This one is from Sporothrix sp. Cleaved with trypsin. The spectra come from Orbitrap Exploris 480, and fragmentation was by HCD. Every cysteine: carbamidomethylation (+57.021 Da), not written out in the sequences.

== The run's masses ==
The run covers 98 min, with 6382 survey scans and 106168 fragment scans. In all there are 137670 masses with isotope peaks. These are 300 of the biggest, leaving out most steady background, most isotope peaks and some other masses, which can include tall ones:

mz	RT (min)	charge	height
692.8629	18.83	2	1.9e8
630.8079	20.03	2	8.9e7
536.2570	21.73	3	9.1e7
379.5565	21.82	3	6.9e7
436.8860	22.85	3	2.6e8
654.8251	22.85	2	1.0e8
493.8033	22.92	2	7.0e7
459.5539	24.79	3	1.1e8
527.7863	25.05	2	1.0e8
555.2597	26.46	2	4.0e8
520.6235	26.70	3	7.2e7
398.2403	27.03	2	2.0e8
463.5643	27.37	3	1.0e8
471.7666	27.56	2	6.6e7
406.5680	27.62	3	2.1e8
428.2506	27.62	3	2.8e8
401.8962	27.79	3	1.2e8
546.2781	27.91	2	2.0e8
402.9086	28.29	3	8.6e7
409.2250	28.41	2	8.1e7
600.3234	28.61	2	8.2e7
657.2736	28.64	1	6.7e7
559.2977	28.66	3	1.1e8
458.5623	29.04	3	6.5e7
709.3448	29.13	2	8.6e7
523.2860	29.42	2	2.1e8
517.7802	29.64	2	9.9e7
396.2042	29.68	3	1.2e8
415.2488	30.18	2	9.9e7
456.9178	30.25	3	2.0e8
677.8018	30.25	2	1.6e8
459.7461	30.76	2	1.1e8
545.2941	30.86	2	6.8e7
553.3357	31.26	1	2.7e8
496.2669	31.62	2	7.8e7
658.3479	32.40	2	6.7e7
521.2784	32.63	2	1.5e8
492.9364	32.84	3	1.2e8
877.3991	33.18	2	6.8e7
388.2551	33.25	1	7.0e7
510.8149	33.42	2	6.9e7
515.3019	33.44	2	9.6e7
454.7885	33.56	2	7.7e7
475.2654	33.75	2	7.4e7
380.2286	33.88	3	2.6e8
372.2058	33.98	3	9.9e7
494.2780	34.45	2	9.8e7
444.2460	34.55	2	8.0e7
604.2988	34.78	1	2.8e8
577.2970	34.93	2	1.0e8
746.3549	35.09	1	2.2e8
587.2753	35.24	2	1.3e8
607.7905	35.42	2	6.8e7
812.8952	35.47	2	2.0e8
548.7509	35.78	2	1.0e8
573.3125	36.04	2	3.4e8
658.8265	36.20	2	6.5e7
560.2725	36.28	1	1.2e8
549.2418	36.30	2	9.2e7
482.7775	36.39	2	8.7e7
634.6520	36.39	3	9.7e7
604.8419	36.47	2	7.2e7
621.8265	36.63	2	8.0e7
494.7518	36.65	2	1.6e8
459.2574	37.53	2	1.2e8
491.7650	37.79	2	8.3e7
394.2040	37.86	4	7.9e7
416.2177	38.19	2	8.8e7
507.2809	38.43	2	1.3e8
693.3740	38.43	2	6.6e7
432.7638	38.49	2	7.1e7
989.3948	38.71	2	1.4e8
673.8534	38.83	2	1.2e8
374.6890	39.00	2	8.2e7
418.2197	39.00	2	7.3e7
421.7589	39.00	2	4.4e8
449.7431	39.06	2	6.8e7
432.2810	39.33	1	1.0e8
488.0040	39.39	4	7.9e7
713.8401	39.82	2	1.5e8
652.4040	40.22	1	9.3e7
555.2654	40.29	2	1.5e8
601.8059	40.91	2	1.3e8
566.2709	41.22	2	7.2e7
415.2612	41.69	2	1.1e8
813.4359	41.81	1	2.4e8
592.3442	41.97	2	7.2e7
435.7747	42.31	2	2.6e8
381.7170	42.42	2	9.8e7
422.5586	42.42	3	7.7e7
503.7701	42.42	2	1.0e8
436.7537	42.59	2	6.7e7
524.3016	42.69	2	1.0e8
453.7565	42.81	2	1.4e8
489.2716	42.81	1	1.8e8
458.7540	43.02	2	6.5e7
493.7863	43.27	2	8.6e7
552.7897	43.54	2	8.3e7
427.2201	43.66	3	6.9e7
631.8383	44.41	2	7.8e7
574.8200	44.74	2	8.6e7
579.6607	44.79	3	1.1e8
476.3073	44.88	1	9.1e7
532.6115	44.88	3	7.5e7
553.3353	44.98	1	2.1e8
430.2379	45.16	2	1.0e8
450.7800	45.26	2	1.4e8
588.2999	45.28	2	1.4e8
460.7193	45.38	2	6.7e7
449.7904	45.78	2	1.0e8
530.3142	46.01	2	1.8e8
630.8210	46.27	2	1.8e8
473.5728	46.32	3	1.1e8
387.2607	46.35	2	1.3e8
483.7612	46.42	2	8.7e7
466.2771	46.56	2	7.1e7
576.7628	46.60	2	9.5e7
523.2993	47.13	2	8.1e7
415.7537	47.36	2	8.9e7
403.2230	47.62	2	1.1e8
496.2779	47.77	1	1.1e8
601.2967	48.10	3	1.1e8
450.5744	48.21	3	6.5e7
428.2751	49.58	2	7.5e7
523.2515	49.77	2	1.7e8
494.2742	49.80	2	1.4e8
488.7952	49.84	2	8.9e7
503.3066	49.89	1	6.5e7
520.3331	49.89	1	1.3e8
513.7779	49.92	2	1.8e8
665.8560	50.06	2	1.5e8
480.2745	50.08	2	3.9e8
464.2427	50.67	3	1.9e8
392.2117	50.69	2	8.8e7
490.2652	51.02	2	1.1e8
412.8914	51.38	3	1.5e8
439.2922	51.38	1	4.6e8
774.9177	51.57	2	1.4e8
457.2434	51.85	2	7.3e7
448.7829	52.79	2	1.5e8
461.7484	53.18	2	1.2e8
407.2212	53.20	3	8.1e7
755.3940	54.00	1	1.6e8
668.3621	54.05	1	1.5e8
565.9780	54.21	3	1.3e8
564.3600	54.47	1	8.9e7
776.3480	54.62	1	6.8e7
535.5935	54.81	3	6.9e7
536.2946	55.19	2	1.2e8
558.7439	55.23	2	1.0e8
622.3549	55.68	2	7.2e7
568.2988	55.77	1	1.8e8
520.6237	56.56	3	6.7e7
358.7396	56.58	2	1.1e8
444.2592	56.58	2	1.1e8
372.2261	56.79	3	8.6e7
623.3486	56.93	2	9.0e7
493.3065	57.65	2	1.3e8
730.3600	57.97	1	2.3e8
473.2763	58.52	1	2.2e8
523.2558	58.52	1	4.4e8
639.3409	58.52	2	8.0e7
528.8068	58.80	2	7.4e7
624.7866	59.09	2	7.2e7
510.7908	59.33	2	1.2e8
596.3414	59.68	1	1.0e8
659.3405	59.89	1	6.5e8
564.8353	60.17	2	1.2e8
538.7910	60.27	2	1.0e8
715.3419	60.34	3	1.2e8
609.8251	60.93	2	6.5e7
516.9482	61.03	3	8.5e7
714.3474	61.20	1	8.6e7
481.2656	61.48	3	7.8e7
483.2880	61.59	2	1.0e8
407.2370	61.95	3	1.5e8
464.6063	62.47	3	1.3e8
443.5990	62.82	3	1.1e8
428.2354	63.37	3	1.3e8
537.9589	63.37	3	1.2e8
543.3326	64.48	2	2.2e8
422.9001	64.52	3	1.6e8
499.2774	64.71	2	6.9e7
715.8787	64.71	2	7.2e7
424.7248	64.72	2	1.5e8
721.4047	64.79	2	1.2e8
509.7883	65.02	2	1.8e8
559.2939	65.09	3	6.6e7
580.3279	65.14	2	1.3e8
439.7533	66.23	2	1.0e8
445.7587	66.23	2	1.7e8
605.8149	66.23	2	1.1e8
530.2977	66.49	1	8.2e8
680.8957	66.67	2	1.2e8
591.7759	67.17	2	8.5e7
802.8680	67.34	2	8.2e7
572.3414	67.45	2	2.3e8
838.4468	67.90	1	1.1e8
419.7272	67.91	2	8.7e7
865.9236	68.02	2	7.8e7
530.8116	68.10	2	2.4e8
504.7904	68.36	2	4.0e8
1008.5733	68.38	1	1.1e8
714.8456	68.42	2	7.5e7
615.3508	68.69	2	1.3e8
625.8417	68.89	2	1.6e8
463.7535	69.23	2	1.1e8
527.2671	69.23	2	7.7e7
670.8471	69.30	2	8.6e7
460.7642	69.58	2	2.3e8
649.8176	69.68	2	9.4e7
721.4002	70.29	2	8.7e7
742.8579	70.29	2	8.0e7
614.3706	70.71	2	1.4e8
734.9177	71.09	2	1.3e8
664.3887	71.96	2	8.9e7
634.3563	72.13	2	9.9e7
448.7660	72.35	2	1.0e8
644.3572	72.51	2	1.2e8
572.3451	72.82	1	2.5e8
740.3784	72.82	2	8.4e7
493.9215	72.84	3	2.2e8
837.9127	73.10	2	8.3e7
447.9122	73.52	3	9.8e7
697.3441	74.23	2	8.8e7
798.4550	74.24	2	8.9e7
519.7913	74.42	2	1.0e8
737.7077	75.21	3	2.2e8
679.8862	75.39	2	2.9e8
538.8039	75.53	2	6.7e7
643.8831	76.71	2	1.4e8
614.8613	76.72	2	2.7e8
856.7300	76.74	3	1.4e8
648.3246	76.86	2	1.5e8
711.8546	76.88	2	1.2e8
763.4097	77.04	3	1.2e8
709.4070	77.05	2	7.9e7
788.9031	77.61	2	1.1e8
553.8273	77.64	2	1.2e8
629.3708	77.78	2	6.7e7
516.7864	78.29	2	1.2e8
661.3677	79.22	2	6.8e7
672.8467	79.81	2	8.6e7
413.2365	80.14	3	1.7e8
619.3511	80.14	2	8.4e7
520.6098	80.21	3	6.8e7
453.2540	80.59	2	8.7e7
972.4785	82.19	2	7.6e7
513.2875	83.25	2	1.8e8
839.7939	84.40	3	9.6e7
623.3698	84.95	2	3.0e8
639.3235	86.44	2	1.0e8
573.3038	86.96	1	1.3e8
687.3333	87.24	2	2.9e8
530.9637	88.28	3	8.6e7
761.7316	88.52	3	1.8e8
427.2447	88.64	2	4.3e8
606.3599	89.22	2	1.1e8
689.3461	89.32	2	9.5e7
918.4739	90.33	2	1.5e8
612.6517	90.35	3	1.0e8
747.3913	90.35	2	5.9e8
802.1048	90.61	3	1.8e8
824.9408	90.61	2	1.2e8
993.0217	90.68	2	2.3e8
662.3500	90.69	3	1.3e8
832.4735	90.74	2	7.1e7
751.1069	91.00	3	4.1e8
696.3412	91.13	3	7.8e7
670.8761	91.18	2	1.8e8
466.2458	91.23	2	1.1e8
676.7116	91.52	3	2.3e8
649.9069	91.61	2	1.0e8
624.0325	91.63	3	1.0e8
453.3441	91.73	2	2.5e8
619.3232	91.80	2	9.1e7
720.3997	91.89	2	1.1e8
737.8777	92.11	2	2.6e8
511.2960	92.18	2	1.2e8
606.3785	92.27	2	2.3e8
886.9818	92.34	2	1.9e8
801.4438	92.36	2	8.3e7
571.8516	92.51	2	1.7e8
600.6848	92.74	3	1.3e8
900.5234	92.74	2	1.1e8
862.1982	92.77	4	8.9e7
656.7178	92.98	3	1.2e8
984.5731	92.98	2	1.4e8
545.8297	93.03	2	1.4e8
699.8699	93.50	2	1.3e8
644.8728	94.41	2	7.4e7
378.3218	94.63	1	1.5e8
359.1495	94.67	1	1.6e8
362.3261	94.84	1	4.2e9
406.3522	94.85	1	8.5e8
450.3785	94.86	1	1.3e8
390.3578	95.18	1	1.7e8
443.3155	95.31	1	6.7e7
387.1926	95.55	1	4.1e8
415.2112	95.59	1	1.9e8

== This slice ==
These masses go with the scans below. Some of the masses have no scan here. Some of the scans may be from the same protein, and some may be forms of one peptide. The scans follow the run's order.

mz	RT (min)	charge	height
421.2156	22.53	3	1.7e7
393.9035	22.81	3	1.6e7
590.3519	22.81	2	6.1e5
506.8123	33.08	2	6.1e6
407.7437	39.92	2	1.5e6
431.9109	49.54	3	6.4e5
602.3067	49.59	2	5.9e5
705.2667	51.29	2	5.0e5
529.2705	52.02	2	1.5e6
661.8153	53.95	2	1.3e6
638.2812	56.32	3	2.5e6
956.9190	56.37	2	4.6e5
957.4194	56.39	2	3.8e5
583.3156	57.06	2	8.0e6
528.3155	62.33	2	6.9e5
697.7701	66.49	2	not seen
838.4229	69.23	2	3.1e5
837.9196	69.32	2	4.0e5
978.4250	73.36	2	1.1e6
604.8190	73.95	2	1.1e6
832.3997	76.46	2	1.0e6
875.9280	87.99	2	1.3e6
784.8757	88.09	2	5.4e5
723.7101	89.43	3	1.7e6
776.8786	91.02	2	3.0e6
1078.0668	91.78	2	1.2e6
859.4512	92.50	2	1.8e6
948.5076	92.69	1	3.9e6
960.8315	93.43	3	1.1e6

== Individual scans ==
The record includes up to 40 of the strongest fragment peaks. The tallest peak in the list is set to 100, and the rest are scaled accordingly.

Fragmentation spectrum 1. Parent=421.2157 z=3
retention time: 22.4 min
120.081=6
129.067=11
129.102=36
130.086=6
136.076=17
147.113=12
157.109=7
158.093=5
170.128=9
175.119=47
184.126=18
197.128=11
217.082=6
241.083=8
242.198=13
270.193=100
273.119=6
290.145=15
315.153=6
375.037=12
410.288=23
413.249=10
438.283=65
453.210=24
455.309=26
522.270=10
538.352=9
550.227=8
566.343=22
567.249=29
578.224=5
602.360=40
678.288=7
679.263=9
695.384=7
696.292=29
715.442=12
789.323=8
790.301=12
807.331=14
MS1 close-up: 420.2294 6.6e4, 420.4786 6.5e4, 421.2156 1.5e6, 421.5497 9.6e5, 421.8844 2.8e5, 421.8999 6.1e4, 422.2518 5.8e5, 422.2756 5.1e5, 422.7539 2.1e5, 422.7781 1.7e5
Assignments:
136.076  Imm-Y
157.109  y1-18
158.093  y1-17
175.119  y1
184.126  b3(2+)
242.198  a2
270.193  b2
273.119  y2-17
290.145  y2
410.288  a4
438.283  b4
453.210  y3
550.227  y4-17
566.343  b5
567.249  y4
678.288  y5-18
679.263  y5-17
695.384  b6
696.292  y5
807.331  y6-17
Candidate: RLPAQENYDR - 99%
Protein: Cytochrome b-c1 complex subunit 7 (QCR7, A0ABP0AQ50, Sporothrix eucalyptigena)

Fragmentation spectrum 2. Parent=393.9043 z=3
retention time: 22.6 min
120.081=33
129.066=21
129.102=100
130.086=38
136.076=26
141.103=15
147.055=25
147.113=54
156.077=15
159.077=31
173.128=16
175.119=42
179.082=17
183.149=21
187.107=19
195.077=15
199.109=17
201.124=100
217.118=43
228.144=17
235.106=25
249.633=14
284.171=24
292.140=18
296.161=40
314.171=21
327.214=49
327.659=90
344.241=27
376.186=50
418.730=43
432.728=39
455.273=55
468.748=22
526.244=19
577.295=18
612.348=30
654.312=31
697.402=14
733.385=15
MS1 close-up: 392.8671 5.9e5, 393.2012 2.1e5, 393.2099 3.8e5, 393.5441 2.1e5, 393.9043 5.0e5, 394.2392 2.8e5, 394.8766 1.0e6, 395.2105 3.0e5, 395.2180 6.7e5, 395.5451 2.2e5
Assignments:
129.102  y1-18
130.086  y1-17
147.113  y1
228.144  b2
284.171  y2
327.214  b3
418.730  y7-17(2+)
455.273  b4
612.348  y5
Candidate: RAVQLSLQHK - 99%
Protein: Cytochrome b-c1 complex subunit 7 (QCR7, A0ABP0AQ50, Sporothrix eucalyptigena)

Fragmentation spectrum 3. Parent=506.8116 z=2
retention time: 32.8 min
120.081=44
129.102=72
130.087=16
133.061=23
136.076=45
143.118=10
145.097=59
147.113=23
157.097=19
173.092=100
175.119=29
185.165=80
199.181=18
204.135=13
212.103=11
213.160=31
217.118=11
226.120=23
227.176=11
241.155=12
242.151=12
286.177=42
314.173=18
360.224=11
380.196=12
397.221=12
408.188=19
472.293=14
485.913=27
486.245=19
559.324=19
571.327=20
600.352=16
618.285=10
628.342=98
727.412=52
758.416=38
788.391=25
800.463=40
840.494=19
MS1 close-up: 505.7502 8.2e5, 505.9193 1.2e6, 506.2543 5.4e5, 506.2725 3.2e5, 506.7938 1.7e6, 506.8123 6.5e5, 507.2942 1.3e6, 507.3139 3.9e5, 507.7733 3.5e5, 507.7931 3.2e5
Assignments:
129.102  y1-18
130.087  y1-17
147.113  y1
185.165  a2
213.160  b2
559.324  y5
800.463  y7
Candidate: VILQVQGQK - 90%
Protein: Carnitine transporter (CRC1, A0ABP0CD90, Sporothrix eucalyptigena)

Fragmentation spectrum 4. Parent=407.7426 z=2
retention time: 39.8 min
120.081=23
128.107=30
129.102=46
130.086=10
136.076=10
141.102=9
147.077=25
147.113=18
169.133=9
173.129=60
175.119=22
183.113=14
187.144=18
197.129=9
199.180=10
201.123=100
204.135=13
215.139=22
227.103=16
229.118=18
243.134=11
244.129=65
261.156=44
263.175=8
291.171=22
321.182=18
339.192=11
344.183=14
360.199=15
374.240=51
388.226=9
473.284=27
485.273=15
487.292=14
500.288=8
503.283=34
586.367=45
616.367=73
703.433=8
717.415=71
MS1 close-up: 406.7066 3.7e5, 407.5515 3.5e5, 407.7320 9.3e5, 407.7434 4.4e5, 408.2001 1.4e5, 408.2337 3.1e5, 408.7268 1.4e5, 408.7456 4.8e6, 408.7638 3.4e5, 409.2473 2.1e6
Assignments:
175.119  y1
201.123  a2
229.118  b2
473.284  y4
586.367  y5
Candidate: EVLAQVR - 45%
Protein: DNA repair protein rad50 (RAD50, A0ABP0C094, Sporothrix eucalyptigena), if the peptide is right

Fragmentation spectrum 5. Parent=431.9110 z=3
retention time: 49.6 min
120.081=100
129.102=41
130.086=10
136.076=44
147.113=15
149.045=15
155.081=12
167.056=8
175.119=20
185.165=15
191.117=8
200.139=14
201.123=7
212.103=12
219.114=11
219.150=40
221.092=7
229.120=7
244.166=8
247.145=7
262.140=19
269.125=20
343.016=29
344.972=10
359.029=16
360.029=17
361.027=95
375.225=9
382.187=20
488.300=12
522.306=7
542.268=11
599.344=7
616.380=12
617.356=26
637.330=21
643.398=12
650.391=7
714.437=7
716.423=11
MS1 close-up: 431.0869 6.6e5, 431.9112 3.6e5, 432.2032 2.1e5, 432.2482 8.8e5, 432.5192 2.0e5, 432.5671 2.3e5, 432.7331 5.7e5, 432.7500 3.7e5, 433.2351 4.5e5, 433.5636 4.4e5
Assignments:
129.102  a2
130.086  y1-17
136.076  Imm-Y
147.113  y1
599.344  y5-17
616.380  y5
Candidate: GVYSSAIDVVRK - 30%; or GVYSSALDVVRK - 30%
The I/L forms fit the peaks equally well.
Protein: Carnitine transporter (CRC1, A0ABP0CD90, Sporothrix eucalyptigena), if the peptide is right

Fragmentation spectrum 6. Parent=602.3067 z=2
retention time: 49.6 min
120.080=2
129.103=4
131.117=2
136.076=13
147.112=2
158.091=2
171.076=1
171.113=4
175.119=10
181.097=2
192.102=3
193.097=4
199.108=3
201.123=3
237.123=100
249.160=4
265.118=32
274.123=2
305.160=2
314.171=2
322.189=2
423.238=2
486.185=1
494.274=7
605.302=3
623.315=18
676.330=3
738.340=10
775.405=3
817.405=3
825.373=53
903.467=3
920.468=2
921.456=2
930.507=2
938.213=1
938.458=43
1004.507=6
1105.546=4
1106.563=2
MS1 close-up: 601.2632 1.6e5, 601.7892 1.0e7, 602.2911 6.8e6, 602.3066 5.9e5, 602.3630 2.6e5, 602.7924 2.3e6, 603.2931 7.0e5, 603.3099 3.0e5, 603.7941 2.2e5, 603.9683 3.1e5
Assignments:
158.091  y1-17
175.119  y1
274.123  b2
817.405  y7
930.507  y8
Candidate: LCIEVTPESR - 60%; or PTNKETQEAGK selected as M+1 - 5%
More than one peptide fits the precursor and some of the fragments.
Protein: Fe-S cluster-binding ribosome biosynthesis protein (RLI1, A0ABP0BRU0, Sporothrix eucalyptigena), if the peptide is right

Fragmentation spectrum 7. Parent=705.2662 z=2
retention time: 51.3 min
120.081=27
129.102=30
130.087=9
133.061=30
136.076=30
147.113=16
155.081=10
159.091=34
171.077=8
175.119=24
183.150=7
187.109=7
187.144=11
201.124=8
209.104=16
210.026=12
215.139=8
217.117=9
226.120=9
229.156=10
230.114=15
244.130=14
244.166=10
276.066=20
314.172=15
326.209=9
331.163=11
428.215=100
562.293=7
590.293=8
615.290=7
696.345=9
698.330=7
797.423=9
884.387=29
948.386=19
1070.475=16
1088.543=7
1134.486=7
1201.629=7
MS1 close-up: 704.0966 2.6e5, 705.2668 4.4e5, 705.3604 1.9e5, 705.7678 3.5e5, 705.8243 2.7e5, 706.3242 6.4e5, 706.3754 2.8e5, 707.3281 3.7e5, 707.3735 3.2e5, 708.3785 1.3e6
Assignments:
136.076  Imm-Y
159.091  Imm-W
175.119  y1
276.066  b2
615.290  y4
698.330  y5-64
884.387  y7-64
948.386  y7
1070.475  y8-64
Candidate: DCWGEM(+15.99)YNYR - 90%
Protein: Alpha-1,6-mannosyltransferase (MNN10, A0ABP0C9P5, Sporothrix eucalyptigena)

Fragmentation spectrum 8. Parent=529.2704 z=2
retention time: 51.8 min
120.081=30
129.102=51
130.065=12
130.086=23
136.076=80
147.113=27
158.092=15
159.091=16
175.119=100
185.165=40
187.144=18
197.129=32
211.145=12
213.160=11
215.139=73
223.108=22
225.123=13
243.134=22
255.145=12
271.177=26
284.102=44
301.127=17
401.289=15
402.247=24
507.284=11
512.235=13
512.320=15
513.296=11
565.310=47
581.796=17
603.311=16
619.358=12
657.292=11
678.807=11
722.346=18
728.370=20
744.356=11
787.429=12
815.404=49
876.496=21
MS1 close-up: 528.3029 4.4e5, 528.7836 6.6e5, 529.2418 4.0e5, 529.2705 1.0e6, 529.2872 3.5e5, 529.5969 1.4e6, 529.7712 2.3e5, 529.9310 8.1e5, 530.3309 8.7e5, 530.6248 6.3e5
Assignments:
136.076  Imm-Y
158.092  y1-17
175.119  y1
215.139  a2
225.123  b2-18
243.134  b2
402.247  y3
565.310  y4
728.370  y5
815.404  y6
Candidate: ELSYYLNR - 99%
Protein: Alpha-1,6-mannosyltransferase (MNN10, A0ABP0C9P5, Sporothrix eucalyptigena)

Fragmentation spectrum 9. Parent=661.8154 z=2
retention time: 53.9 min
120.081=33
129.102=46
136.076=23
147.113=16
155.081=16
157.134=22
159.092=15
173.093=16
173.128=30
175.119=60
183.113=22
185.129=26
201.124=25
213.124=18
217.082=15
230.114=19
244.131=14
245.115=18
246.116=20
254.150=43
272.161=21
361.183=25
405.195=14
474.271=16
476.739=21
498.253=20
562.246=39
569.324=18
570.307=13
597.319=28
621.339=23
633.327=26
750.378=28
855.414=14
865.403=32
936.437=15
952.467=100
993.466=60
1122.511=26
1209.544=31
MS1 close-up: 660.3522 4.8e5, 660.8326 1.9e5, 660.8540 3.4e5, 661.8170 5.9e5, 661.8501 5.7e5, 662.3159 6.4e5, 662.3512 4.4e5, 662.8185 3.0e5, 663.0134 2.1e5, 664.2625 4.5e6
Assignments:
120.081  Imm-F
157.134  IA-28 internal
173.128  a2
175.119  y1
183.113  b2-18
185.129  IA internal
201.124  b2
217.082  SE internal
361.183  y3
474.271  y4
621.339  y5
750.378  y6
865.403  y7
936.437  y8
993.466  y9
1122.511  y10
1209.544  y11
Candidate: LSEGADEFIADR - 99%
Protein: Fe-S cluster-binding ribosome biosynthesis protein (RLI1, A0ABP0BRU0, Sporothrix eucalyptigena)

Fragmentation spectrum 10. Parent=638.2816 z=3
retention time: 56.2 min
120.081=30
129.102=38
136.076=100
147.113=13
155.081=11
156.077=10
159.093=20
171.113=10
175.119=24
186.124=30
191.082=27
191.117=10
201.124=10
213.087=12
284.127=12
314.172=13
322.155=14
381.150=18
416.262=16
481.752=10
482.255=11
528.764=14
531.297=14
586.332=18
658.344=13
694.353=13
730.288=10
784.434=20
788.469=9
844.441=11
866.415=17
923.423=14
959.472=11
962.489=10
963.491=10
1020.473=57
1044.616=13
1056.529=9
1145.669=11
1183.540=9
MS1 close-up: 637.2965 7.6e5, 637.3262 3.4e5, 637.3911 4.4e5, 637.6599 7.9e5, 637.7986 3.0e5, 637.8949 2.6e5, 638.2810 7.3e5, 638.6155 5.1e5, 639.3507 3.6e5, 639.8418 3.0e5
Assignments:
136.076  Imm-Y
155.081  PG internal
159.093  Imm-W
171.113  AV internal
175.119  y1
322.155  a2
381.150  DQH internal
416.262  y4
694.353  y6
730.288  b5
923.423  y9
1020.473  y10
1183.540  y11
Candidate: YWDQHYPGGDYDAVAR - 99%
Protein: Microtubule integrity protein mal3 (BIM1, A0ABP0CNR9, Sporothrix eucalyptigena)

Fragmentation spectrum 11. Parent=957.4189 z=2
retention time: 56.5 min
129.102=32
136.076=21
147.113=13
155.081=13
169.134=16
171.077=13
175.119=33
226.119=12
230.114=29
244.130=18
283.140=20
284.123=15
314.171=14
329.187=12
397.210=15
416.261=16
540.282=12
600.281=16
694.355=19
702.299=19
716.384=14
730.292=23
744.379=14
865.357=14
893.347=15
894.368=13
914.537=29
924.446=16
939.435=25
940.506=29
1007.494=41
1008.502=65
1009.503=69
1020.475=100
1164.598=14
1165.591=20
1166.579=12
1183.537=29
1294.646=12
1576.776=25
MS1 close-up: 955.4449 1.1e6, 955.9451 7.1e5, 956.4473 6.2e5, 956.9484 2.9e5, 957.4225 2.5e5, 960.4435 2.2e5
Assignments:
136.076  Imm-Y
175.119  y1
416.261  y4
694.355  y6
702.299  a5
730.292  b5
1020.475  y10
1183.537  y11
Candidate: YWDQHYPGGDYDAVAR selected as M+1 - 90%
Protein: Microtubule integrity protein mal3 (BIM1, A0ABP0CNR9, Sporothrix eucalyptigena)

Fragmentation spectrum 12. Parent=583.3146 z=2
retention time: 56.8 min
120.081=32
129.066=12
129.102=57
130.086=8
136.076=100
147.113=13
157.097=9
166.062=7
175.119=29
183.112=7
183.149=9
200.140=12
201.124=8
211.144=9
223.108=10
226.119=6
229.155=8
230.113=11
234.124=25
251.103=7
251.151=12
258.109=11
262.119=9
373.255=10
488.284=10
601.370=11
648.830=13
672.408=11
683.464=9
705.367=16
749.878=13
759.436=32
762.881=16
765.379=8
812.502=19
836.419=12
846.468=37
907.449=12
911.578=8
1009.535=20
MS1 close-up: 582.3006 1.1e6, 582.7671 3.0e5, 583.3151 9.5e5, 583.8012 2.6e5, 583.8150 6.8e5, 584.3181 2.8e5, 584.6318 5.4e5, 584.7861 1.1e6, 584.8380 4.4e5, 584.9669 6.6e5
Assignments:
129.102  a2
136.076  Imm-Y
157.097  b2
175.119  y1
223.108  YS-28 internal
251.103  YS internal
373.255  y3
488.284  y4
601.370  y5
672.408  y6
759.436  y7
846.468  y8
1009.535  y9
Candidate: GVYSSAIDVVR - 50%; or GVYSSALDVVR - 50%
The I/L forms fit the peaks equally well.
Protein: Carnitine transporter (CRC1, A0ABP0CD90, Sporothrix eucalyptigena)

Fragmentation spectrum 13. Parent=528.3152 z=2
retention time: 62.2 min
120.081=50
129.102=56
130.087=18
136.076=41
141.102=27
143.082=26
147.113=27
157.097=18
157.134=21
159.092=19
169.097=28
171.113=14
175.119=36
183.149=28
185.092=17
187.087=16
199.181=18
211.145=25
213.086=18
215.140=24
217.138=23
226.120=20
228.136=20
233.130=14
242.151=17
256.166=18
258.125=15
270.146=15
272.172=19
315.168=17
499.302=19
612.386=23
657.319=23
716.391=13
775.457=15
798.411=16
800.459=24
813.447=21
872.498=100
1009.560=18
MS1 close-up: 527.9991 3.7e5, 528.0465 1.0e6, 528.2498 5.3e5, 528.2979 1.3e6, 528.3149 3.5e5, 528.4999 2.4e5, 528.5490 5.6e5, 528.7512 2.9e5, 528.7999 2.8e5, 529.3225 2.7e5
Assignments:
129.102  y1-18
130.087  y1-17
143.082  b1
147.113  y1
256.166  b2
315.168  y3-17
800.459  y7
Candidate: (+43.01)-VILQVQGQK - 30%
Protein: Carnitine transporter (CRC1, A0ABP0CD90, Sporothrix eucalyptigena), if the peptide is right

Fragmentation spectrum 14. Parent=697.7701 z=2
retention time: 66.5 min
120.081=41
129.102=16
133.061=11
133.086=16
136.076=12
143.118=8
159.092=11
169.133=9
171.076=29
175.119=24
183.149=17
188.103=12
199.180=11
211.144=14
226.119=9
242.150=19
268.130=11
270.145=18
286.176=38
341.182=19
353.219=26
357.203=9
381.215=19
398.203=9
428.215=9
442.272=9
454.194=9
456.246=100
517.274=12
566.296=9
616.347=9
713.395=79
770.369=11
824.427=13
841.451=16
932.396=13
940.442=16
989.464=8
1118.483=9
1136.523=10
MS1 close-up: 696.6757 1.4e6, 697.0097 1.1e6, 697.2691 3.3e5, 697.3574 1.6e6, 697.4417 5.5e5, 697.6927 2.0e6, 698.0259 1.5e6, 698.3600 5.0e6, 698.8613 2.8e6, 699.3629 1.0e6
Assignments:
136.076  Imm-Y
159.092  Imm-W
175.119  y1
932.396  y7
1118.483  y8
Candidate: DCWGEMYNYR selected as M+1 - 65%
Protein: Alpha-1,6-mannosyltransferase (MNN10, A0ABP0C9P5, Sporothrix eucalyptigena), if the peptide is right

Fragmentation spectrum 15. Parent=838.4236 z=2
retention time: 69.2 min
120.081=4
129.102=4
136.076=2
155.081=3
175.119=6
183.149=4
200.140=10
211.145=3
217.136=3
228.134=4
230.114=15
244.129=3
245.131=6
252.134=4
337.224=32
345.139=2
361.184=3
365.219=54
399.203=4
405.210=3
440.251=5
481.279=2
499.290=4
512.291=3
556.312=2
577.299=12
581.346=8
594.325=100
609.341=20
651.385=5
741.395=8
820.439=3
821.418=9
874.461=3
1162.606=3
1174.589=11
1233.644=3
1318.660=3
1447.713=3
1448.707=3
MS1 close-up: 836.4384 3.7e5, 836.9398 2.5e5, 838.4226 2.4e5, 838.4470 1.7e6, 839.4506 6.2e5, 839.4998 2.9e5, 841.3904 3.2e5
Assignments:
175.119  y1
200.140  a2
228.134  b2
874.461  y8
1318.660  y13
1447.713  y14
1448.707  y14+i
Candidate: NIESGSNVETVADALR selected as M+1 - 75%
Protein: Nucleoporin (SEUCBS140593_007016, A0ABP0C9P1, Sporothrix eucalyptigena), if the peptide is right

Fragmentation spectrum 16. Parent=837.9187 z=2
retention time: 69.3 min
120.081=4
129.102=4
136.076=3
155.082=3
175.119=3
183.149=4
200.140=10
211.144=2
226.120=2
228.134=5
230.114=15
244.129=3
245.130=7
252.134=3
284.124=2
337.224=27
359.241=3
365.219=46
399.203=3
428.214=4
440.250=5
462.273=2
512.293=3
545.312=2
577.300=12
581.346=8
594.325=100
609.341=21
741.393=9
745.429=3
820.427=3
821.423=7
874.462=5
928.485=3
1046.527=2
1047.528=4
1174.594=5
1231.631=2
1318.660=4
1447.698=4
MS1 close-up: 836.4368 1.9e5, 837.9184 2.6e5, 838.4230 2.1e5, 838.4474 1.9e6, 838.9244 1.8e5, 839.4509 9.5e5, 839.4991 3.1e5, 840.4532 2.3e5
Assignments:
175.119  y1
200.140  a2
228.134  b2
359.241  y3
545.312  y5
745.429  y7
874.462  y8
1174.594  y11
1231.631  y12
1318.660  y13
1447.698  y14
Candidate: NIESGSNVETVADALR - 90%
Protein: Nucleoporin (SEUCBS140593_007016, A0ABP0C9P1, Sporothrix eucalyptigena)

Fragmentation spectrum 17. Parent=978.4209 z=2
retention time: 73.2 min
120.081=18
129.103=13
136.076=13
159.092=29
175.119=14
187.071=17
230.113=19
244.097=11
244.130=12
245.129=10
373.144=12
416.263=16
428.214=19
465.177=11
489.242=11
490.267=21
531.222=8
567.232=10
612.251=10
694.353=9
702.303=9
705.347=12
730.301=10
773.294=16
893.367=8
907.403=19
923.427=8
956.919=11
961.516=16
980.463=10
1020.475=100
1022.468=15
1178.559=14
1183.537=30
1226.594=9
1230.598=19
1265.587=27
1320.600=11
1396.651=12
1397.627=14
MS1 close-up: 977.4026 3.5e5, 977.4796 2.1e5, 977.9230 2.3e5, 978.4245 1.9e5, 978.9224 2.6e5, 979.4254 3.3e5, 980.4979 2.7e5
Assignments:
136.076  Imm-Y
159.092  Imm-W
175.119  y1
416.263  y4
567.232  WDQH internal
694.353  y6
773.294  b5
923.427  y9
1020.475  y10
1183.537  y11
1320.600  y12
Candidate: (+43.01)-YWDQHYPGGDYDAVAR - 30%
Protein: Microtubule integrity protein mal3 (BIM1, A0ABP0CNR9, Sporothrix eucalyptigena), if the peptide is right

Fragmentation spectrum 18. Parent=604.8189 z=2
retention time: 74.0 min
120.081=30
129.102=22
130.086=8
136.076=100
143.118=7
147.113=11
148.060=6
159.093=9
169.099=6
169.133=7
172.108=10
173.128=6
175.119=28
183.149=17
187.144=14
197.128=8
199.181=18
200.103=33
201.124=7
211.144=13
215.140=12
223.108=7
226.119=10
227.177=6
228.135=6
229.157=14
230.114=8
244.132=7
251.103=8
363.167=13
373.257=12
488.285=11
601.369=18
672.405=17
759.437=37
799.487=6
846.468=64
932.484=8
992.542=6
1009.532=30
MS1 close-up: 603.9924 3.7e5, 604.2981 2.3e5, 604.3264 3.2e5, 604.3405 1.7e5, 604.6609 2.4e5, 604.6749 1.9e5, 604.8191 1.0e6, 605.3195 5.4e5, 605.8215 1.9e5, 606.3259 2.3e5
Assignments:
136.076  Imm-Y
172.108  a2
175.119  y1
200.103  b2
223.108  YS-28 internal
251.103  YS internal
363.167  b3
373.257  y3
488.285  y4
601.369  y5
672.405  y6
759.437  y7
846.468  y8
1009.532  y9
Candidate: (+43.01)-GVYSSAIDVVR - 45%; or (+43.01)-GVYSSALDVVR - 45%
The I/L forms fit the peaks equally well.
Protein: Carnitine transporter (CRC1, A0ABP0CD90, Sporothrix eucalyptigena)

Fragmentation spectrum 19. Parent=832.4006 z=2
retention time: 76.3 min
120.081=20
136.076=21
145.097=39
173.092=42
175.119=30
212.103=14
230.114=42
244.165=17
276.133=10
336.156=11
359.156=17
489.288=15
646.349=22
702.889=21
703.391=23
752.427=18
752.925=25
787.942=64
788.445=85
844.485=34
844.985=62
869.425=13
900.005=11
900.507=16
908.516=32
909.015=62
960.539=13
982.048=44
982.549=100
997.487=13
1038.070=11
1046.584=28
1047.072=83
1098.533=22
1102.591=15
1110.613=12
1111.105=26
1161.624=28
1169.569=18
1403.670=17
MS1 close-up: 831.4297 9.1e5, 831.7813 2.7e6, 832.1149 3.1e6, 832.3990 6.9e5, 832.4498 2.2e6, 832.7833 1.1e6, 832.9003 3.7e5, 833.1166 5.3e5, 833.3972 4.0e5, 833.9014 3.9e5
Assignments:
120.081  Imm-F
136.076  Imm-Y
175.119  y1
869.425  y7
997.487  y8
1098.533  y9
1169.569  y10
1403.670  y12
Candidate: YPSFATQNQGFFTR - 90%
Protein: Alpha-1,6-mannosyltransferase (MNN10, A0ABP0C9P5, Sporothrix eucalyptigena)

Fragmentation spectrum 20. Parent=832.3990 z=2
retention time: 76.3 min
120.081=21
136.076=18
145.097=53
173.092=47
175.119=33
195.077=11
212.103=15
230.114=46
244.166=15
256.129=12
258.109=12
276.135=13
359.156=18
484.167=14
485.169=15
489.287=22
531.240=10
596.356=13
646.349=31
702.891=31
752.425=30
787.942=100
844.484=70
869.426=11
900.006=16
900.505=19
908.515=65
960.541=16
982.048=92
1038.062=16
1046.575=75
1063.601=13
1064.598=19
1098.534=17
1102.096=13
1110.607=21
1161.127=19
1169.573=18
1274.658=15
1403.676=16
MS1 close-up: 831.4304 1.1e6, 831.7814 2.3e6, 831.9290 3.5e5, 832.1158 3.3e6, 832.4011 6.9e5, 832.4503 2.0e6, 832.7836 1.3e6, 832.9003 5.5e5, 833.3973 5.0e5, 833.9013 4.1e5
The same precursor as scan 19 and at about the same time. Shared peaks include scan 19's y1, y7, y9, y10 and y12.
Assignments:
120.081  Imm-F
136.076  Imm-Y
175.119  y1
869.426  y7
1098.534  y9
1169.573  y10
1403.676  y12
Candidate: YPSFATQNQGFFTR - 90%
Protein: Alpha-1,6-mannosyltransferase (MNN10, A0ABP0C9P5, Sporothrix eucalyptigena)

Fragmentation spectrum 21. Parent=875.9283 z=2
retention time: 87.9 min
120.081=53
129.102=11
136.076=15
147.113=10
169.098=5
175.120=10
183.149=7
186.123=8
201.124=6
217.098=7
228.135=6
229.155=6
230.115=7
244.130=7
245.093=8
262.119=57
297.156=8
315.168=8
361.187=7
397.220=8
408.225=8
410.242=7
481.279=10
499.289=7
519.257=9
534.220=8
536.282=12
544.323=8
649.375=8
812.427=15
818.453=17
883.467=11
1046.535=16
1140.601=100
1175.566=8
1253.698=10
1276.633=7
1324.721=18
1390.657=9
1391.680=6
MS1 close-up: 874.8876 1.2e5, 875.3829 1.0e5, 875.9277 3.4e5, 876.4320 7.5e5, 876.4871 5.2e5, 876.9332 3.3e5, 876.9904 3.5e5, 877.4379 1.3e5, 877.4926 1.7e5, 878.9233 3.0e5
Assignments:
120.081  Imm-F
129.102  y1-18
136.076  Imm-Y
147.113  y1
245.093  b2-17
262.119  b2
297.156  VNT-18 internal
315.168  VNT internal
361.187  b3
408.225  y3
519.257  y4-17
536.282  y4
649.375  y5
812.427  y6
883.467  y7
1046.535  y8
1175.566  y9
1276.633  y10
1390.657  y11
Candidate: FNVNTEYAYIQNFK - 99%
Protein: Microtubule integrity protein mal3 (BIM1, A0ABP0CNR9, Sporothrix eucalyptigena)

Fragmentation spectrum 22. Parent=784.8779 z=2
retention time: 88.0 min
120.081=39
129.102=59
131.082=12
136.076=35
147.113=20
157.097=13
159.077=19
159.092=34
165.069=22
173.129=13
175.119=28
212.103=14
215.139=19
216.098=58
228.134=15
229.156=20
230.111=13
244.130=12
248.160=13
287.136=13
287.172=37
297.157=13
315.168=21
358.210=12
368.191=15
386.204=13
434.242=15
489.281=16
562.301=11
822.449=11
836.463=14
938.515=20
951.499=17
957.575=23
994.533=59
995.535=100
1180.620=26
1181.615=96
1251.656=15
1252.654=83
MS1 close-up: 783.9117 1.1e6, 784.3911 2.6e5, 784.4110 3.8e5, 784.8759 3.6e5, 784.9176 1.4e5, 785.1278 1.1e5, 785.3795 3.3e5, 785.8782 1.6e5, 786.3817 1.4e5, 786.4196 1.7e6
Assignments:
120.081  Imm-F
129.102  y1-18
147.113  y1
159.092  Imm-W
212.103  b2-64
248.160  y2
434.242  y3
562.301  y4
822.449  y6
951.499  y7
Candidate: M(+15.99)QDNLEFLQWTK - 90%
Protein: Microtubule integrity protein mal3 (BIM1, A0ABP0CNR9, Sporothrix eucalyptigena)

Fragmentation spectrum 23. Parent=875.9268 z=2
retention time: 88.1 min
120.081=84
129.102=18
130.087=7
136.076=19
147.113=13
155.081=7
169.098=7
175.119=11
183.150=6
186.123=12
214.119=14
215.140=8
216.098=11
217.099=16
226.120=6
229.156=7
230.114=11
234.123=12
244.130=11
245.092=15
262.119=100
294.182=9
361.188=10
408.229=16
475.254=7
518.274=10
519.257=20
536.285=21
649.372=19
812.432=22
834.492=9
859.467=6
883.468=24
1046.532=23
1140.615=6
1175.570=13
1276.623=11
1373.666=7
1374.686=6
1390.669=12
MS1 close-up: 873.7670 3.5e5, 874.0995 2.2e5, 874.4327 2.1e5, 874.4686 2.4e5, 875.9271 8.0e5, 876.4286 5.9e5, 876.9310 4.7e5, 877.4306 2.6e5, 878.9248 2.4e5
The same precursor as scan 21 and at about the same time. The peaks in common include that scan's y4, y5, y6, y7, y8, y9, y10 and y11.
Assignments:
120.081  Imm-F
129.102  y1-18
130.087  y1-17
136.076  Imm-Y
147.113  y1
186.123  NV-28 internal
214.119  NV internal
216.098  NT internal
234.123  a2
245.092  b2-17
262.119  b2
294.182  y2
361.188  b3
408.229  y3
518.274  y4-18
519.257  y4-17
536.285  y4
649.372  y5
812.432  y6
883.468  y7
1046.532  y8
1175.570  y9
1276.623  y10
1390.669  y11
Candidate: FNVNTEYAYIQNFK - 99%
Protein: Microtubule integrity protein mal3 (BIM1, A0ABP0CNR9, Sporothrix eucalyptigena)

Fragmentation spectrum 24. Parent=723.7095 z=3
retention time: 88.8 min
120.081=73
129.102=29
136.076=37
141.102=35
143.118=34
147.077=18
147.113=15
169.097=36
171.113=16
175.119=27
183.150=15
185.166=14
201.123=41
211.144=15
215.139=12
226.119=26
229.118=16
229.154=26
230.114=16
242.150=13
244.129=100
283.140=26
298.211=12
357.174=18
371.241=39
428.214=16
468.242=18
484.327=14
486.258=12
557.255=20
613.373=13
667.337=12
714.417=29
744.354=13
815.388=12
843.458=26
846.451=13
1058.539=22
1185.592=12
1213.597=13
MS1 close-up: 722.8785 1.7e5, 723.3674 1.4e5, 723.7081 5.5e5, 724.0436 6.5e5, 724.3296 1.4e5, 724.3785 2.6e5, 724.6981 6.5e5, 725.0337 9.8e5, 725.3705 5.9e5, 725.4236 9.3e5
Assignments:
120.081  Imm-F
129.102  y1-18
143.118  a2
147.113  y1
171.113  b2
244.129  y2-17
283.140  PAN internal
744.354  y6
815.388  y7
1213.597  y11
Candidate: AVPANAATFLGVELAHQAM(+15.99)NK - 90%
Protein: Carnitine transporter (CRC1, A0ABP0CD90, Sporothrix eucalyptigena)

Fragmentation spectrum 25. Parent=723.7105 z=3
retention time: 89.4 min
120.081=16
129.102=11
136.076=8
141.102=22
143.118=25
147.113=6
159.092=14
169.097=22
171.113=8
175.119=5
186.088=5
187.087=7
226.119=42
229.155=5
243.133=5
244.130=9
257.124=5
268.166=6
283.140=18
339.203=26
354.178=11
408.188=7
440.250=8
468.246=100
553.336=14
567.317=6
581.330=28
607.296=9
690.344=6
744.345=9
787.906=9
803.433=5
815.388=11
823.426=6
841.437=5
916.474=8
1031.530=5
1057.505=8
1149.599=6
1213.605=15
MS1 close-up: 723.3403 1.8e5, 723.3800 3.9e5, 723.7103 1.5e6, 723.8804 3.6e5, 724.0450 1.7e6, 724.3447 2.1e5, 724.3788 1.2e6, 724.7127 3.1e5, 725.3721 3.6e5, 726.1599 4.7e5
Same precursor as scan 24. Recurring here: that scan's b2, y1, y6, y7 and y11.
Assignments:
120.081  Imm-F
129.102  y1-18
143.118  a2
147.113  y1
171.113  b2
244.130  y2-17
257.124  ANA internal
268.166  b3
283.140  PAN internal
339.203  b4
354.178  PANA internal
408.188  y3
607.296  y5
744.345  y6
787.906  y14(2+)
815.388  y7
823.426  y15(2+)
1057.505  y9
1149.599  y11-64
1213.605  y11
Candidate: AVPANAATFLGVELAHQAM(+15.99)NK - 99%
Protein: Carnitine transporter (CRC1, A0ABP0CD90, Sporothrix eucalyptigena)

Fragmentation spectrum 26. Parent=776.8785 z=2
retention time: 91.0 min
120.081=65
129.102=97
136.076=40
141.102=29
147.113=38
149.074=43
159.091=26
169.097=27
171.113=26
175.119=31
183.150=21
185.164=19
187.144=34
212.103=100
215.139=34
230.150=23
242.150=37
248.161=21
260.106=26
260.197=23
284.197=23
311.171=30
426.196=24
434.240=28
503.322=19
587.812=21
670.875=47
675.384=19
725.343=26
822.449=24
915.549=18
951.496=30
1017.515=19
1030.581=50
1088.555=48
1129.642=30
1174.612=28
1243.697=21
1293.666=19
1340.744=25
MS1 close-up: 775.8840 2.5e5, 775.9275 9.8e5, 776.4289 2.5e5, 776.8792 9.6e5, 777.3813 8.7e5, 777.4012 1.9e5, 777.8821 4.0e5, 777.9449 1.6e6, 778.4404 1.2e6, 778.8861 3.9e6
Against scan 22, this peptide measures about 16.00 Da lighter. Shared peaks include scan 22's y1, y2, y3, y6 and y7.
Assignments:
120.081  Imm-F
129.102  y1-18
147.113  y1
159.091  Imm-W
230.150  y2-18
248.161  y2
260.106  b2
434.240  y3
675.384  y5
822.449  y6
951.496  y7
Candidate: MQDNLEFLQWTK - 99%
Protein: Microtubule integrity protein mal3 (BIM1, A0ABP0CNR9, Sporothrix eucalyptigena)

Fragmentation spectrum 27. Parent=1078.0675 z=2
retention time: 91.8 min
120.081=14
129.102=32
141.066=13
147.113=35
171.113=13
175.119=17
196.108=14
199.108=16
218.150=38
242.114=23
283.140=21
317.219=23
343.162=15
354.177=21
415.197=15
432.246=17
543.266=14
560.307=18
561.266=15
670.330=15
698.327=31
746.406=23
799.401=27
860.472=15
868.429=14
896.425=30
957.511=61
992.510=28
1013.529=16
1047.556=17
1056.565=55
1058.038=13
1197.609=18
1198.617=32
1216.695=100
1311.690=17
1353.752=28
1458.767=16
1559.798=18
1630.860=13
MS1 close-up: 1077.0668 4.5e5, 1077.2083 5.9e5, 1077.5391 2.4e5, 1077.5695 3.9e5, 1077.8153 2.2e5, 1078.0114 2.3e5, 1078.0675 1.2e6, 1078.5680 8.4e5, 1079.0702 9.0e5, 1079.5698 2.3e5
Assignments:
120.081  Imm-F
129.102  y1-18
147.113  y1
171.113  b2
799.401  y7
1013.529  b11
1197.609  y11
1198.617  y11+i
Candidate: AVPANAATFLGVELAHQAMNK selected as M+2 - 45%
Protein: Carnitine transporter (CRC1, A0ABP0CD90, Sporothrix eucalyptigena), if the peptide is right

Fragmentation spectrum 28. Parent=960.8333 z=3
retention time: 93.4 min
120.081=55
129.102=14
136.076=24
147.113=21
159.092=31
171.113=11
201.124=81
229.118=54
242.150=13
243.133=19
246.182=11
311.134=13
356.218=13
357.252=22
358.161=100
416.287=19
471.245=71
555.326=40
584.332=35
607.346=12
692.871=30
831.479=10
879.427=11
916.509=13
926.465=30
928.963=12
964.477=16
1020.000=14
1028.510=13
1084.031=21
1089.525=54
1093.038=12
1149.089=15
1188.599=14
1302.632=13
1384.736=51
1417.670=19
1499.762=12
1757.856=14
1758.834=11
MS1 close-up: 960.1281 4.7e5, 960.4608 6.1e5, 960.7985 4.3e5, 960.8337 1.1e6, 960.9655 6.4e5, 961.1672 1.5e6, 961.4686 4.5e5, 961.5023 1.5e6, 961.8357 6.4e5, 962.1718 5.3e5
Assignments:
129.102  y1-18
147.113  y1
171.113  AV internal
201.124  a2
229.118  b2
242.150  IQ internal
243.133  IE internal
246.182  y2
356.218  IEL internal
358.161  b3
416.287  y4
471.245  b4
584.332  b5
692.871  y12(2+)
879.427  y15(2+)
916.509  y8
928.963  y16(2+)
964.477  y17(2+)
1020.000  y18-17(2+)
1028.510  y18(2+)
1084.031  y19-17(2+)
1149.089  y20(2+)
1384.736  y12
1499.762  y13
1757.856  y15
Candidate: DIELLIQQAVEEDPELEKQEDGLVK - 99%
Protein: Microtubule integrity protein mal3 (BIM1, A0ABP0CNR9, Sporothrix eucalyptigena)

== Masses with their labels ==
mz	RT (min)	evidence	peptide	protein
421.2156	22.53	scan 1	RLPAQENYDR	QCR7
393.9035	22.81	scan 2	RAVQLSLQHK	QCR7
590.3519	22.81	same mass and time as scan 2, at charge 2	RAVQLSLQHK	QCR7
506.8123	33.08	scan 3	VILQVQGQK	CRC1
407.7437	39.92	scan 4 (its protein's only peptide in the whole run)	EVLAQVR (only a guess)	RAD50, if the peptide is right (rests on one peptide)
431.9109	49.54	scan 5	GVYSSAIDVVRK (only a guess)	CRC1, if the peptide is right
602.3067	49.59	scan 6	LCIEVTPESR (uncertain)	RLI1, if the peptide is right
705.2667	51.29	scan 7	DCWGEM(+15.99)YNYR	MNN10
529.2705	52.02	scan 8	ELSYYLNR	MNN10
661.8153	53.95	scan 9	LSEGADEFIADR	RLI1
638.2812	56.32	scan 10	YWDQHYPGGDYDAVAR	BIM1
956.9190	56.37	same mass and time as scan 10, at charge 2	YWDQHYPGGDYDAVAR	BIM1
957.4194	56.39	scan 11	YWDQHYPGGDYDAVAR selected as M+1	BIM1
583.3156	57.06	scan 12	GVYSSAIDVVR (I or L uncertain)	CRC1
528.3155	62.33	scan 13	(+43.01)-VILQVQGQK (only a guess)	CRC1, if the peptide is right
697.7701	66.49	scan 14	DCWGEMYNYR selected as M+1 (uncertain)	MNN10, if the peptide is right
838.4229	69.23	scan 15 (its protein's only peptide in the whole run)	NIESGSNVETVADALR selected as M+1 (uncertain)	Nucleoporin (A0ABP0C9P1), if the peptide is right (rests on one peptide)
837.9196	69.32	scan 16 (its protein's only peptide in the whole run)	NIESGSNVETVADALR	Nucleoporin (A0ABP0C9P1) (rests on one peptide)
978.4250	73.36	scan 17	(+43.01)-YWDQHYPGGDYDAVAR (only a guess)	BIM1, if the peptide is right
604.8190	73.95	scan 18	(+43.01)-GVYSSAIDVVR (I or L uncertain)	CRC1
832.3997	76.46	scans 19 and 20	YPSFATQNQGFFTR	MNN10
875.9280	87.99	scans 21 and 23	FNVNTEYAYIQNFK	BIM1
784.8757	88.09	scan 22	M(+15.99)QDNLEFLQWTK	BIM1
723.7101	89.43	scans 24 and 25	AVPANAATFLGVELAHQAM(+15.99)NK	CRC1
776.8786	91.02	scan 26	MQDNLEFLQWTK	BIM1
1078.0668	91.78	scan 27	AVPANAATFLGVELAHQAMNK selected as M+2 (only a guess)	CRC1, if the peptide is right
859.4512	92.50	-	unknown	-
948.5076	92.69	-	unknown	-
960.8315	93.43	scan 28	DIELLIQQAVEEDPELEKQEDGLVK	BIM1

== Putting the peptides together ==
- Scans 1 and 2: 2 peptides of Cytochrome b-c1 complex subunit 7 (QCR7, A0ABP0AQ50, Sporothrix eucalyptigena). These scans cover residues 57-66 and 72-81 of its 124 residues.
- Scans 3, 12, 18, 24 and 25: 3 peptides of Carnitine transporter (CRC1, A0ABP0CD90, Sporothrix eucalyptigena). These scans cover residues 118-128, 209-217 and 356-376 of its 379 residues. Scans 5, 13 and 27 may belong here too.
- Scans 7, 8, 19 and 20: 3 peptides of Alpha-1,6-mannosyltransferase (MNN10, A0ABP0C9P5, Sporothrix eucalyptigena). These scans cover residues 54-67 and 419-436 of its 461 residues. Scan 14 may belong here too.
- Scans 10, 11, 21, 22, 23, 26 and 28: 4 peptides of Microtubule integrity protein mal3 (BIM1, A0ABP0CNR9, Sporothrix eucalyptigena). These scans cover residues 50-63, 88-99, 101-116 and 188-212 of its 240 residues. Scan 17 may belong here too.